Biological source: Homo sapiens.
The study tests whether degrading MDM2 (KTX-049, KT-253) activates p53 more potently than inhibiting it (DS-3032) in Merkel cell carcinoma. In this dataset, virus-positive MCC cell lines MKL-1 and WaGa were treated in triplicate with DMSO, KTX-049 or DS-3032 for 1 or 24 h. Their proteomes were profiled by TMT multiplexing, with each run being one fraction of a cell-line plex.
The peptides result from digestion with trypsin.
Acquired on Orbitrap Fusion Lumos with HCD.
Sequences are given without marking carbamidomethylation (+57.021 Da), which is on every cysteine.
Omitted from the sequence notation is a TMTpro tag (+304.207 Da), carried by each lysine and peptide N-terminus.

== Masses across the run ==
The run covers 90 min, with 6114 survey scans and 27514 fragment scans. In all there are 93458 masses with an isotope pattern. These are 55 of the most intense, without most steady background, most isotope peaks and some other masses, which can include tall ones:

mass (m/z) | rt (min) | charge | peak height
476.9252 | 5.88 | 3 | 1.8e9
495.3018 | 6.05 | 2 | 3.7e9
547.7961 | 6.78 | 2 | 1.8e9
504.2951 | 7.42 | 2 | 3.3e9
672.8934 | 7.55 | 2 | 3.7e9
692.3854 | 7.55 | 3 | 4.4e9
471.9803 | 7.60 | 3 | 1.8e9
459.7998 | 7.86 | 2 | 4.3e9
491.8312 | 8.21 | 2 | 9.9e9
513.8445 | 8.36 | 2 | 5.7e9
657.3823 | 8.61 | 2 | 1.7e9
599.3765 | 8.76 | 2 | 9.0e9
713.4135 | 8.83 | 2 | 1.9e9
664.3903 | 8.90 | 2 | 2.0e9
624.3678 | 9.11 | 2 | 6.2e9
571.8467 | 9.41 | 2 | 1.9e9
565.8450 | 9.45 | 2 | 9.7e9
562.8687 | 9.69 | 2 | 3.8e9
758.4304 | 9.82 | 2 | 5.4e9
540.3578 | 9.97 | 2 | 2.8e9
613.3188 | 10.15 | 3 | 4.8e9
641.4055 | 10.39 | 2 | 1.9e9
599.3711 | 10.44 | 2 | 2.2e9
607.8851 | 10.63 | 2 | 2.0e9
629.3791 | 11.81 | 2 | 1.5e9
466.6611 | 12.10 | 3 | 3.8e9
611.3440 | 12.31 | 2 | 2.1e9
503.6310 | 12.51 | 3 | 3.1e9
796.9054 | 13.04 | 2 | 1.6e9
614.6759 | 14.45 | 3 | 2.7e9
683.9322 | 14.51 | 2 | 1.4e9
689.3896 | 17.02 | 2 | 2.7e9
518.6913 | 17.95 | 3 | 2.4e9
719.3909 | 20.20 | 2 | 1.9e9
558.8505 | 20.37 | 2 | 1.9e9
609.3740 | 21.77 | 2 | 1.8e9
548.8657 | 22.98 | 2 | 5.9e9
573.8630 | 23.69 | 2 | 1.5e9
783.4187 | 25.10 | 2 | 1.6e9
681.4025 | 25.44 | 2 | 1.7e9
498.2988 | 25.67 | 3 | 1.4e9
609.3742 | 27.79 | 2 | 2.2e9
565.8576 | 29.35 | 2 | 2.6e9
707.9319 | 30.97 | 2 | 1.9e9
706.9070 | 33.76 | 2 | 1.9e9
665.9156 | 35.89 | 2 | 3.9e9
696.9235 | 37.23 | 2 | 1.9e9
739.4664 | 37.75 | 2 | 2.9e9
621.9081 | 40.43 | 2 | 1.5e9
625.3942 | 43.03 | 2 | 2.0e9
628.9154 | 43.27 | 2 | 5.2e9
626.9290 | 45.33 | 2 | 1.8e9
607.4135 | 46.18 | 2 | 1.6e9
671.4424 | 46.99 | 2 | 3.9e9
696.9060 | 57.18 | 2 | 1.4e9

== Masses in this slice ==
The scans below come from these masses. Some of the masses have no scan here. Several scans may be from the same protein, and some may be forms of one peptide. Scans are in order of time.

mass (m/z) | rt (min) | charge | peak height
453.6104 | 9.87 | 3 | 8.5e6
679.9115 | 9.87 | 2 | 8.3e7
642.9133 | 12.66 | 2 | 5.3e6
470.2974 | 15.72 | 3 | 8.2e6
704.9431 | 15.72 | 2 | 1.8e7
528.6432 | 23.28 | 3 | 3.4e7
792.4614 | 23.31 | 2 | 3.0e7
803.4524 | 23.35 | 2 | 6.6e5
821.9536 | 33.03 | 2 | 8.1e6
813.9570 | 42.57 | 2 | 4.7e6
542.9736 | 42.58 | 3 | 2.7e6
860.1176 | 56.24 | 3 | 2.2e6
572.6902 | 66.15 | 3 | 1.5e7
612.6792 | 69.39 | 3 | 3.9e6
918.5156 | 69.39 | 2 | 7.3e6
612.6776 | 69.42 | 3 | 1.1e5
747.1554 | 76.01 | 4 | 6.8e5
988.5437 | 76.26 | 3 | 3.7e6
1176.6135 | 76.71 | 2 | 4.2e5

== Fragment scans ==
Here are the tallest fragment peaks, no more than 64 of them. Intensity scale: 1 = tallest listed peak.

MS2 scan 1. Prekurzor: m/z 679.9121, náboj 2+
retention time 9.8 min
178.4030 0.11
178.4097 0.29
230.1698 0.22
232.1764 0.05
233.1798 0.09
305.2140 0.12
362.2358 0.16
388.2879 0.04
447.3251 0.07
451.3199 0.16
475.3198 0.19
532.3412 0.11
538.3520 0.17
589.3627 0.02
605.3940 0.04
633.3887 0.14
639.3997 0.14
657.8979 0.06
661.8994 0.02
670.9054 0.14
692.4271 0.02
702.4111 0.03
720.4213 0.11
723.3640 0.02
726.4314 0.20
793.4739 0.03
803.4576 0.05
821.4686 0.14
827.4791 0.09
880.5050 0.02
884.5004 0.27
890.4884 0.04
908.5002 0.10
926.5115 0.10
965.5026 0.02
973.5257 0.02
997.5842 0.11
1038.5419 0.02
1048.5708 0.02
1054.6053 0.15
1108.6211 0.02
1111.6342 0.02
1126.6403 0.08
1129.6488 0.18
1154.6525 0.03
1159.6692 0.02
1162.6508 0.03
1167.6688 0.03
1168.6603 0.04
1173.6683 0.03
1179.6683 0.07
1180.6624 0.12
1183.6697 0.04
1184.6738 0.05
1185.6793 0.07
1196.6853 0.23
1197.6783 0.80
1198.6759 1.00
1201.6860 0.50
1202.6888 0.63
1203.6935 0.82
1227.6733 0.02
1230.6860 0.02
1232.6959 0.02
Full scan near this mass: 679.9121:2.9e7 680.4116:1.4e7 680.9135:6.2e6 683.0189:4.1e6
Potential peptides:
  GLGTSTSK 99%
Protein: DNA topoisomerase 2-alpha (TOP2A, P11388)
Peak annotations:
tag ion 305.2140
b1 362.2358
a2 447.3251
y1 451.3199
b2 475.3198
b3 532.3412
y2 538.3520
a4 605.3940
b4 633.3887
y3 639.3997
precursor-H2O 2+ 670.9054
a5 692.4271
b5-H2O 702.4111
b5 720.4213
y4 726.4314
a6 793.4739
b6-H2O 803.4576
b6 821.4686
y5 827.4791
a7 880.5050
y6 884.5004
b7-H2O 890.4884
b7 908.5002
y7 997.5842

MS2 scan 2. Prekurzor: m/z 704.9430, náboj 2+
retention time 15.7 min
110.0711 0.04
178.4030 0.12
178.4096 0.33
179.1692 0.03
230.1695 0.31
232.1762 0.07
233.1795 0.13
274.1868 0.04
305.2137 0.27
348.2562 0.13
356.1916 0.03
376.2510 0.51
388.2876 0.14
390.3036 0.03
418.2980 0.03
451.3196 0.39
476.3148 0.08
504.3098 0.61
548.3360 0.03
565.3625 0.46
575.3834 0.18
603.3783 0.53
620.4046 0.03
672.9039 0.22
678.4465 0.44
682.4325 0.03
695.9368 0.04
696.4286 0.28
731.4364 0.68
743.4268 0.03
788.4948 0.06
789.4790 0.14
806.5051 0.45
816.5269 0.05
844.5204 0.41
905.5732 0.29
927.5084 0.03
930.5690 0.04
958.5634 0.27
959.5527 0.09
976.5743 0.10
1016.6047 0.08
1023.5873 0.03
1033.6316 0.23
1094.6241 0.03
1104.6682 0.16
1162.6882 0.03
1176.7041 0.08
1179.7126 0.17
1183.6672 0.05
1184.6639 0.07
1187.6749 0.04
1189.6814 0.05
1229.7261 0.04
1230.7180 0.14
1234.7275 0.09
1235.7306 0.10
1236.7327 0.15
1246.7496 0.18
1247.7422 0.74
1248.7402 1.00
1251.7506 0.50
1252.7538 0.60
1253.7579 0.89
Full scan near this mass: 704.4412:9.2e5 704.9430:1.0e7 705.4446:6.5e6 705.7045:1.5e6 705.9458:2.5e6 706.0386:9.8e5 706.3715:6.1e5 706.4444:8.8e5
Potential peptides:
  AQVQLNK 99%
Protein: DNA topoisomerase 2-alpha (TOP2A, P11388)
Peak annotations:
tag ion 305.2137
a1 348.2562
int QVQ 356.1916
b1 376.2510
y1 451.3196
a2 476.3148
b2 504.3098
y2-NH3 548.3360
y2 565.3625
a3 575.3834
b3 603.3783
y3 678.4465
precursor-H2O 2+ 695.9368
precursor-NH3 2+ 696.4286
b4 731.4364
y4-H2O 788.4948
y4-NH3 789.4790
y4 806.5051
a5 816.5269
b5 844.5204
y5 905.5732
a6 930.5690
b6 958.5634
y6-NH3 1016.6047
y6 1033.6316

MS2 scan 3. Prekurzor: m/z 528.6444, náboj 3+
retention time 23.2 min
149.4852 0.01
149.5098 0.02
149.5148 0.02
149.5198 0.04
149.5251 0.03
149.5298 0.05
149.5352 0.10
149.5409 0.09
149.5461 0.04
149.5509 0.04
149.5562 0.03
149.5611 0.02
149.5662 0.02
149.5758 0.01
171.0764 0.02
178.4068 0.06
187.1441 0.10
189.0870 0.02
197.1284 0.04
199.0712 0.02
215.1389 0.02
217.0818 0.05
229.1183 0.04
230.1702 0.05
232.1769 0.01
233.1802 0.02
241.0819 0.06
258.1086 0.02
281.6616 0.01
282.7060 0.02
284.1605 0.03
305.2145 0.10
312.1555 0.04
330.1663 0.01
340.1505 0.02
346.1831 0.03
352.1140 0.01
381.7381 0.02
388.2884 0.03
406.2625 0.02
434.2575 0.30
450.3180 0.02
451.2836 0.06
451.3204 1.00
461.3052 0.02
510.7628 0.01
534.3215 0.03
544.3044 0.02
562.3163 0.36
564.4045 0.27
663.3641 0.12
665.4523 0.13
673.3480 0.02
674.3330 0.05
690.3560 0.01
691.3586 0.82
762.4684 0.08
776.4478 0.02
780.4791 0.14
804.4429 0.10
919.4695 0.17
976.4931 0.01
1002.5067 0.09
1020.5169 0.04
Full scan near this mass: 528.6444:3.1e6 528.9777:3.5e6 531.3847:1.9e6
Potential peptides:
  EQELDTLK 99%
Protein: DNA topoisomerase 2-alpha (TOP2A, P11388)
Peak annotations:
int TL-CO 187.1441
int DT-CO 189.0870
int TL-H2O 197.1284
int DT-H2O 199.0712
int TL 215.1389
int DT 217.0818
int LD 229.1183
int QE 258.1086
y2 2+ 282.7060
tag ion 305.2145
int LDT-H2O 312.1555
int LDT 330.1663
y4-H2O 2+ 381.7381
a1 406.2625
b1 434.2575
y1 451.3204
a2 534.3215
b2-H2O 544.3044
b2 562.3163
y2 564.4045
a3 663.3641
y3 665.4523
b3-H2O 673.3480
b3-NH3 674.3330
b3 691.3586
y4-H2O 762.4684
a4 776.4478
y4 780.4791
b4 804.4429
b5 919.4695
b6-H2O 1002.5067
b6 1020.5169

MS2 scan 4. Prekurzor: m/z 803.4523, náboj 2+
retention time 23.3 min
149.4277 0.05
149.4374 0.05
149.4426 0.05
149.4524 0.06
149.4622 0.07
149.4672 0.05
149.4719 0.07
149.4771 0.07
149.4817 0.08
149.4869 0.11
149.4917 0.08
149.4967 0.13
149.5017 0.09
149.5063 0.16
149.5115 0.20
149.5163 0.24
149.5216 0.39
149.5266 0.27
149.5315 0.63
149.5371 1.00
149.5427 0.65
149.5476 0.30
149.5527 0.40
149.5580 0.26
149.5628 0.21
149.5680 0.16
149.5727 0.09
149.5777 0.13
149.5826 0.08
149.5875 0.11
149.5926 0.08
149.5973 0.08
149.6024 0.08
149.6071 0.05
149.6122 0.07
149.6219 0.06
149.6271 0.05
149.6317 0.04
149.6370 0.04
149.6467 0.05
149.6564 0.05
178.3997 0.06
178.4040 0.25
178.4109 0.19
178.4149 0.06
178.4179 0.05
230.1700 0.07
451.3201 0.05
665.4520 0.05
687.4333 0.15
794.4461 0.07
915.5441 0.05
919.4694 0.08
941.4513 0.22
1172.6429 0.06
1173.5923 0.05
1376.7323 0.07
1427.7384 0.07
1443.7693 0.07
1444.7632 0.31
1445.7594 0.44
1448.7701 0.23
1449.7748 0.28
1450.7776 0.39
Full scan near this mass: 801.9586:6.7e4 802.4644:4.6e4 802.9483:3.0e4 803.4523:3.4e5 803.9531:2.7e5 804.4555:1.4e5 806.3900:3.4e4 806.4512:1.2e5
Potential peptides:
  EQELDTLK and a sodium ion in place of a proton (+21.982 Da), position not fixed by the fragments 35%
Protein: DNA topoisomerase 2-alpha (TOP2A, P11388), if the peptide is right
Peak annotations:
y1 451.3201
y3 665.4520
precursor-H2O 2+ 794.4461
y5 915.5441
b5 941.4513
y7 1172.6429

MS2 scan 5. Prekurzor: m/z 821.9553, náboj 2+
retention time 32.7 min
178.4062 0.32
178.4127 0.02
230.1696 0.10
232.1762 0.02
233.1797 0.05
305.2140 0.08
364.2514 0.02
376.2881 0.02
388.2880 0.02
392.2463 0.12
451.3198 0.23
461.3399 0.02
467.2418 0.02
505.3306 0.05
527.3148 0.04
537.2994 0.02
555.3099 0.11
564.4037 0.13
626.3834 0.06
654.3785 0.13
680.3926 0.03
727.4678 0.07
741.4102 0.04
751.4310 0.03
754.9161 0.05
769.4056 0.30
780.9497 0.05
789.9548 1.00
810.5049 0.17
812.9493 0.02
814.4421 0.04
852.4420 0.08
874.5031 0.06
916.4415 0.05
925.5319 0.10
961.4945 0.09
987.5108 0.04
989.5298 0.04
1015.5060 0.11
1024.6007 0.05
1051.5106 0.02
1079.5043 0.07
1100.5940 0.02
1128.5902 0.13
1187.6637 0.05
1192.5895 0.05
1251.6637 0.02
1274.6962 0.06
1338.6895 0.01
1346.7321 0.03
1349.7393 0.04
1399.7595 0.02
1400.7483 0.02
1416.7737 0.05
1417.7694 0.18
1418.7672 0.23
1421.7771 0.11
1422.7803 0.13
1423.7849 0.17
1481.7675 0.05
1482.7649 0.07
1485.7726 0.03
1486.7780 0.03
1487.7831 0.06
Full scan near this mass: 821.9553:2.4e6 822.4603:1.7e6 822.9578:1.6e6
Potential peptides:
  SYVDM(+15.99)YLK 99%
Protein: DNA topoisomerase 2-alpha (TOP2A, P11388)
Peak annotations:
tag ion 305.2140
a1 364.2514
b1 392.2463
y1 451.3198
a2 527.3148
b2-H2O 537.2994
b2 555.3099
y2 564.4037
a3 626.3834
b3 654.3785
y3 727.4678
a4 741.4102
b4 769.4056
precursor-CH4SO 2+ 789.9548
y4-CH4SO 810.5049
precursor-H2O 2+ 812.9493
b5-CH4SO 852.4420
y4 874.5031
b5 916.4415
y5-CH4SO 925.5319
y5 989.5298
b6-CH4SO 1015.5060
y6-CH4SO 1024.6007
a6 1051.5106
b6 1079.5043
b7-CH4SO 1128.5902
y7-CH4SO 1187.6637
b7 1192.5895
y7 1251.6637

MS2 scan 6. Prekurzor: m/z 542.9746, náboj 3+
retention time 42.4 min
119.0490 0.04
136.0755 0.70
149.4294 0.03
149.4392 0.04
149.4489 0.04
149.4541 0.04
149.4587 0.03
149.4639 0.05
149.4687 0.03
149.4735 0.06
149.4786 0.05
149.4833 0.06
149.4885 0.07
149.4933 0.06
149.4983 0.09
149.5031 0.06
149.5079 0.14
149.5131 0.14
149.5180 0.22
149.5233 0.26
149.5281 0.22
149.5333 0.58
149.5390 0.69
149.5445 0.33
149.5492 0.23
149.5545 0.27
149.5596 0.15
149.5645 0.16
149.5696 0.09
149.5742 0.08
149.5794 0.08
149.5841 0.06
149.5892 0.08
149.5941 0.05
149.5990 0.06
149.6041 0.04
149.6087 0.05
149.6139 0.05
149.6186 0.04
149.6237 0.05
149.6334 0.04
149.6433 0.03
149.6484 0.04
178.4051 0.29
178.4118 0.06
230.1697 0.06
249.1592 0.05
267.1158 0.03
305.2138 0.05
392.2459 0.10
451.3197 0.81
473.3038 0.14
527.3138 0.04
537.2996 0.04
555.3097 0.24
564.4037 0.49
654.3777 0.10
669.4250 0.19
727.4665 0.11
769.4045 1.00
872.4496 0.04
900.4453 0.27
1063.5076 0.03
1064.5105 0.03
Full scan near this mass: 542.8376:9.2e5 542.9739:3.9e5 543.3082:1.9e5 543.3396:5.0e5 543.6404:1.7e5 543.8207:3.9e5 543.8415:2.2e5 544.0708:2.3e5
Relative to scan 5, the neutral mass is about 15.99 Da lighter. Recurring here: that scan's b1, b2, b3, b4, y1, y2 and y3. Shifted by that mass: scan 5's b5 to 900.4453, b6 to 1063.5076.
Potential peptides:
  SYVDMYLK 99%
Protein: DNA topoisomerase 2-alpha (TOP2A, P11388)
Peak annotations:
immonium Y 136.0755
tag ion 305.2138
b1 392.2459
y1 451.3197
a2 527.3138
precursor-NH3 3+ 537.2996
b2 555.3097
y2 564.4037
b3 654.3777
y3 727.4665
b4 769.4045
a5 872.4496
b5 900.4453
b6 1063.5076
b6 iso1 1064.5105

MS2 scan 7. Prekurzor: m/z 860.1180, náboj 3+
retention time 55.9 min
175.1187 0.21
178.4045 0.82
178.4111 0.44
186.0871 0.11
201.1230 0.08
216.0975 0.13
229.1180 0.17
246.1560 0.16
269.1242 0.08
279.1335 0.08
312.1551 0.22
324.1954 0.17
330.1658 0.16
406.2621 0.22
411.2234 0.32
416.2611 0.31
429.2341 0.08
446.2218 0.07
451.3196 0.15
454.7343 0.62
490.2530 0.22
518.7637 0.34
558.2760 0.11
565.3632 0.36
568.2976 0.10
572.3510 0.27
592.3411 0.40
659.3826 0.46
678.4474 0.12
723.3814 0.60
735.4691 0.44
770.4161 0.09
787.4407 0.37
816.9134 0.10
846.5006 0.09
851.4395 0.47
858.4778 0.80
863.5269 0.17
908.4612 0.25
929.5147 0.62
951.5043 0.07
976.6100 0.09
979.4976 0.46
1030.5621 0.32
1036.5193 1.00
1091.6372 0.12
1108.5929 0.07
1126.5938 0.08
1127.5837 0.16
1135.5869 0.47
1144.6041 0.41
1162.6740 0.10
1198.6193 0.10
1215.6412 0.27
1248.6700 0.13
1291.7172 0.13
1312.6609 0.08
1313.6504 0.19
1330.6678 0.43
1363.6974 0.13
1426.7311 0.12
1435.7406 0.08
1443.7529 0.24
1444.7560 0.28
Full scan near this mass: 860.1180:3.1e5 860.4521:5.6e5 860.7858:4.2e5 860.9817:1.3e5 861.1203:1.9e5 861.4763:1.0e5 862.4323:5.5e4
Potential peptides:
  TWMQGAGVLDANTAAQSGVGLAR 99%
Protein: Transcription factor COE1 (EBF1, Q9UH73)
Peak annotations:
y1 175.1187
int QG 186.0871
int LD-CO 201.1230
int NT 216.0975
int LD 229.1180
y2 246.1560
b1 406.2621
y4 416.2611
y6 572.3510
b2 592.3411
y7 659.3826
b3 723.3814
y8-NH3 770.4161
y8 787.4407
b4 851.4395
y9 858.4778
b5 908.4612
y10 929.5147
a6 951.5043
b6 979.4976
y11 1030.5621
b7 1036.5193
y12-H2O 1126.5938
y12-NH3 1127.5837
b8 1135.5869
y12 1144.6041
y13-NH3 1198.6193
y13 1215.6412
b9 1248.6700
y14-H2O 1312.6609
y14-NH3 1313.6504
y14 1330.6678
b10 1363.6974
y15-NH3 1426.7311
y15 1443.7529
y15 iso1 1444.7560

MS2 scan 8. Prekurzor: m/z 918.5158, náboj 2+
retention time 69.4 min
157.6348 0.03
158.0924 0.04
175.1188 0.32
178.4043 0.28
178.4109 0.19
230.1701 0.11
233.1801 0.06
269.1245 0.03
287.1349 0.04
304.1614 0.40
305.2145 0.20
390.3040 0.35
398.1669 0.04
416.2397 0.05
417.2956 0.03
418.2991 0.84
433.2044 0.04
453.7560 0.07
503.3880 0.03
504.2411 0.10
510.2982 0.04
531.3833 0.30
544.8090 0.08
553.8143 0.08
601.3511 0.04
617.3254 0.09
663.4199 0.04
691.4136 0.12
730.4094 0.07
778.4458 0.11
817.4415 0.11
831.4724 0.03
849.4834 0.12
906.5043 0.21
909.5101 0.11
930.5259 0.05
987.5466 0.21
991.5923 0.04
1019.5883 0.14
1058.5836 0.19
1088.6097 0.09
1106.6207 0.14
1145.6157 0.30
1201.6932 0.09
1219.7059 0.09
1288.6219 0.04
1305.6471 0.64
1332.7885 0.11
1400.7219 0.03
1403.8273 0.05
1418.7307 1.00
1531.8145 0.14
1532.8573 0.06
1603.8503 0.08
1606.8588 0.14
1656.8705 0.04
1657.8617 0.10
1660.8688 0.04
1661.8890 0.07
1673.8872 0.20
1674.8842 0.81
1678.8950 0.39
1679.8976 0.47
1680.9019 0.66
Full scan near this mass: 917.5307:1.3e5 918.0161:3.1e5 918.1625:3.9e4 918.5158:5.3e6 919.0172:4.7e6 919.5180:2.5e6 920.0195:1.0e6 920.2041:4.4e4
Potential peptides:
  IICSAGLSLLAEER 99%
Protein: N-terminal Xaa-Pro-Lys N-methyltransferase 1 (NTMT1, Q9BV86)
Peak annotations:
y1-NH3 158.0924
y1 175.1188
y2-NH3 287.1349
y2 304.1614
tag ion 305.2145
a1 390.3040
b1 418.2991
y3 433.2044
a2 503.3880
y4 504.2411
b2 531.3833
y5 617.3254
a3 663.4199
b3 691.4136
y6 730.4094
b4 778.4458
y7 817.4415
b5-H2O 831.4724
b5 849.4834
b6 906.5043
precursor-H2O 2+ 909.5101
y8 930.5259
y9 987.5466
a7 991.5923
b7 1019.5883
y10 1058.5836
b8-H2O 1088.6097
b8 1106.6207
y11 1145.6157
b9-H2O 1201.6932
b9 1219.7059
y12-NH3 1288.6219
y12 1305.6471
b10 1332.7885
y13-H2O 1400.7219
b11 1403.8273
y13 1418.7307
b12 1532.8573

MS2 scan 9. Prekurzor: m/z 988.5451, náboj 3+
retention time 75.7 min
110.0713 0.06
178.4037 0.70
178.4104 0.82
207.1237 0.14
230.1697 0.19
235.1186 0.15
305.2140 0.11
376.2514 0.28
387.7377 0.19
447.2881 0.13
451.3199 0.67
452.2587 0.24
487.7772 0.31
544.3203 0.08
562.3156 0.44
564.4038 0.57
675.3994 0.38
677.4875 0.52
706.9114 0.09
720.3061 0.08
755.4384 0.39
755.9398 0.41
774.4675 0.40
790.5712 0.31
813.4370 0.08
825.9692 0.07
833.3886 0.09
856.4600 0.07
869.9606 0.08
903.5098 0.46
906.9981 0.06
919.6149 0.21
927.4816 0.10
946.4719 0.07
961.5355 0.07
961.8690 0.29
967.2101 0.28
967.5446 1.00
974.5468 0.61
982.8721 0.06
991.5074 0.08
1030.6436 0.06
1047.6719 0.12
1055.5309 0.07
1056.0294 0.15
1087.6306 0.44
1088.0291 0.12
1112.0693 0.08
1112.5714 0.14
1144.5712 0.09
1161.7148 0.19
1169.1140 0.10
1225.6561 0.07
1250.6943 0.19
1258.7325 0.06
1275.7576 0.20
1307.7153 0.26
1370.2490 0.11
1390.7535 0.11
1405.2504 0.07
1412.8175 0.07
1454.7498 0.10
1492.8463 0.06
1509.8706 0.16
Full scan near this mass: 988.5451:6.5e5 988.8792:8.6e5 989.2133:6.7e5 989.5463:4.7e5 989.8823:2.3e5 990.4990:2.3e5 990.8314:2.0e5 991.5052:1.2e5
Potential peptides:
  AADLVEALYGM(+15.99)PHNNQEIILK 99%
Protein: Transcription factor COE1 (EBF1, Q9UH73) (or a close relative)
Peak annotations:
immonium H 110.0713
int PH-CO 207.1237
int PH 235.1186
tag ion 305.2140
b1 376.2514
b2 447.2881
y1 451.3199
b3 562.3156
y2 564.4038
b4 675.3994
y3 677.4875
y9 2+ 706.9114
int PHNNQE 720.3061
y10 2+ 755.4384
y10 2+ iso1 755.9398
b5 774.4675
y4 790.5712
b6 903.5098
y5 919.6149
precursor-CH4SO 3+ 967.2101
b7 974.5468
precursor-NH3 3+ 982.8721
y6-NH3 1030.6436
y6 1047.6719
b8 1087.6306
y7 1161.7148
b9 1250.6943
y8-NH3 1258.7325
y8 1275.7576
b10 1307.7153
b11-CH4SO 1390.7535
y9 1412.8175
b11 1454.7498
y10-NH3 1492.8463
y10 1509.8706

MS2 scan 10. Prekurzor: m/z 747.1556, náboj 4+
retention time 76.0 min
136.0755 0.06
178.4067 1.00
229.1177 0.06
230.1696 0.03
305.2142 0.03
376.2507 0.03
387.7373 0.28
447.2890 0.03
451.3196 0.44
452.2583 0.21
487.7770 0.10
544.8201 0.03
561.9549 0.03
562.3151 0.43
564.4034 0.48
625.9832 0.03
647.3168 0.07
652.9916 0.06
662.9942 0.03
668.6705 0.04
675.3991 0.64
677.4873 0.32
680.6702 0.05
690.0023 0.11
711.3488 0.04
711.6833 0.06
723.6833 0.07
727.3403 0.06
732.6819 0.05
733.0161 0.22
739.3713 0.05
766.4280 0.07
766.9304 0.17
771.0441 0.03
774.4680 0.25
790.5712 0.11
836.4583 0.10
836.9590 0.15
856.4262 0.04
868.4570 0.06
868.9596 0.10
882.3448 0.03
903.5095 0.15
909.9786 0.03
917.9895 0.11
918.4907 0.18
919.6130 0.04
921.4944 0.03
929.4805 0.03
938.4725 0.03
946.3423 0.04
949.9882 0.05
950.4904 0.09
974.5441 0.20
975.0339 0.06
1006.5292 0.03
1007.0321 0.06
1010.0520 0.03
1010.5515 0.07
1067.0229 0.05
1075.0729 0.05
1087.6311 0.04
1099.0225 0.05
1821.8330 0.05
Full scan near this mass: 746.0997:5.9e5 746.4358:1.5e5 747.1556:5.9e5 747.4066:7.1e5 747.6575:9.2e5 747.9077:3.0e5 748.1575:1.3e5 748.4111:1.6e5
Relative to scan 9, the neutral mass is about 21.98 Da heavier. Recurring here: that scan's b5, b6, b7, b8, y1, y2, y3 and y4. Moved by the same mass, divided by the ion's charge: that scan's y10 2+ to 766.4280.
Potential peptides:
  AADLVEALYGM(+15.99)PHNNQEIILK plus a sodium ion in place of a proton (+21.982 Da), site not determined 90%
Protein: Transcription factor COE1 (EBF1, Q9UH73) (or a close relative)
Peak annotations:
immonium Y 136.0755
int DL 229.1177
tag ion 305.2142
b1 376.2507
b2 447.2890
y1 451.3196
b3 562.3151
y2 564.4034
b4 675.3991
y3 677.4873
y10 2+ 766.4280
b5 774.4680
y4 790.5712
y12-CH4SO 2+ 836.4583
y12-CH4SO 2+ iso1 836.9590
y12 2+ 868.4570
y12 2+ iso1 868.9596
b6 903.5095
y13-CH4SO 2+ 917.9895
y13-CH4SO 2+ iso1 918.4907
y13 2+ 949.9882
y13 2+ iso1 950.4904
b7 974.5441
y14 2+ 1006.5292
y14 2+ iso1 1007.0321
b8 1087.6311

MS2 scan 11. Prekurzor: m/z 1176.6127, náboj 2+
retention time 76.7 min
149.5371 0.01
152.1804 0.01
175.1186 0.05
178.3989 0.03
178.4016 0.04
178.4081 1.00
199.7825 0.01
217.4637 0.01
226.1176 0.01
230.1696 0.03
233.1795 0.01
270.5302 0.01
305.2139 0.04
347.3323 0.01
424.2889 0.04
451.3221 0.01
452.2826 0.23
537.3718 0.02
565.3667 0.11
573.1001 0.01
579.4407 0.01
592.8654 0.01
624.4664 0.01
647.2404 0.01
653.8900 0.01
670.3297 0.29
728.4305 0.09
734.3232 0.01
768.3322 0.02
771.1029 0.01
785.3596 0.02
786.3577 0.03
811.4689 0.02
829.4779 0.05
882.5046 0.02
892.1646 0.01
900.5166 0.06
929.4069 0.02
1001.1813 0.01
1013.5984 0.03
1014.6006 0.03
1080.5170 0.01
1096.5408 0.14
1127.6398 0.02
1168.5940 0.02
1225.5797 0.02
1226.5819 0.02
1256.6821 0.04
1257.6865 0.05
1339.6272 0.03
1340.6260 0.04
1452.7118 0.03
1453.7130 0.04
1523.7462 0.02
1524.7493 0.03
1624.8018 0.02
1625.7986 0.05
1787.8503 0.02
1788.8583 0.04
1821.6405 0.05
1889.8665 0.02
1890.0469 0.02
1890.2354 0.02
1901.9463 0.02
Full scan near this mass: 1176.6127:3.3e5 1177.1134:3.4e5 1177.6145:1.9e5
Potential peptides:
  FIYTALNEPTIDYGFQR 99%
Protein: Transcription factor COE1 (EBF1, Q9UH73) (or a close relative)
Peak annotations:
y1 175.1186
tag ion 305.2139
a1 424.2889
b1 452.2826
a2 537.3718
b2 565.3667
y5 670.3297
b3 728.4305
y6-NH3 768.3322
y6 785.3596
b4-H2O 811.4689
b4 829.4779
b5-H2O 882.5046
b5 900.5166
b6 1013.5984
b6 iso1 1014.6006
y9 1096.5408
b7 1127.6398
y10 1225.5797
y10 iso1 1226.5819
b8 1256.6821
b8 iso1 1257.6865
y11 1339.6272
y11 iso1 1340.6260
y12 1452.7118
y12 iso1 1453.7130
y13 1523.7462
y13 iso1 1524.7493
y14 1624.8018
y15 1787.8503
y15 iso1 1788.8583

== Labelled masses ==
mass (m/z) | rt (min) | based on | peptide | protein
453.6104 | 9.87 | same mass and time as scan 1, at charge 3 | GLGTSTSK | TOP2A
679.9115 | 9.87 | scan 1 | GLGTSTSK | TOP2A
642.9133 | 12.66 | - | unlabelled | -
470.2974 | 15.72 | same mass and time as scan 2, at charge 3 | AQVQLNK | TOP2A
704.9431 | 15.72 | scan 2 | AQVQLNK | TOP2A
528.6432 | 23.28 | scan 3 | EQELDTLK | TOP2A
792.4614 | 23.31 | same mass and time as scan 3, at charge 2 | EQELDTLK | TOP2A
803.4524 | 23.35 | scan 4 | EQELDTLK and a sodium ion in place of a proton (+21.982 Da), position not fixed by the fragments (only a guess) | TOP2A, if the peptide is right
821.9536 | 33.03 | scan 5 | SYVDM(+15.99)YLK | TOP2A
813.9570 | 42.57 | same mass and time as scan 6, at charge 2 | SYVDMYLK | TOP2A
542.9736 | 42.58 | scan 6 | SYVDMYLK | TOP2A
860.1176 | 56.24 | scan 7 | TWMQGAGVLDANTAAQSGVGLAR | EBF1
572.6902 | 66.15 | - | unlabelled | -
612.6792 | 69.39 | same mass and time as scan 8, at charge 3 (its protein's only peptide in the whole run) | IICSAGLSLLAEER | NTMT1 (rests on one peptide)
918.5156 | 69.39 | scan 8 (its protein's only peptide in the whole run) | IICSAGLSLLAEER | NTMT1 (rests on one peptide)
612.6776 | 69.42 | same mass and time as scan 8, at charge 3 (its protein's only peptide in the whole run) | IICSAGLSLLAEER | NTMT1 (rests on one peptide)
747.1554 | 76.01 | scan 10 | AADLVEALYGM(+15.99)PHNNQEIILK with a sodium ion in place of a proton (+21.982 Da); the site is not settled | EBF1 (or a close relative)
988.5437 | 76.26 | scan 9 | AADLVEALYGM(+15.99)PHNNQEIILK | EBF1 (or a close relative)
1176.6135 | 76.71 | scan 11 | FIYTALNEPTIDYGFQR | EBF1 (or a close relative)

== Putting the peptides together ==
- Scans 1, 2, 3, 5 and 6: 4 peptides of DNA topoisomerase 2-alpha (TOP2A, P11388). These scans cover residues 269-276, 419-425, 615-622 and 1152-1159 of its 1531 residues. Scan 4 may belong here too.
- Scans 7, 9, 10 and 11: 3 peptides of Transcription factor COE1 (EBF1, Q9UH73). These scans cover residues 29-51, 342-358 and 382-402 of its 591 residues. 2 of the peptides could also come from a close relative.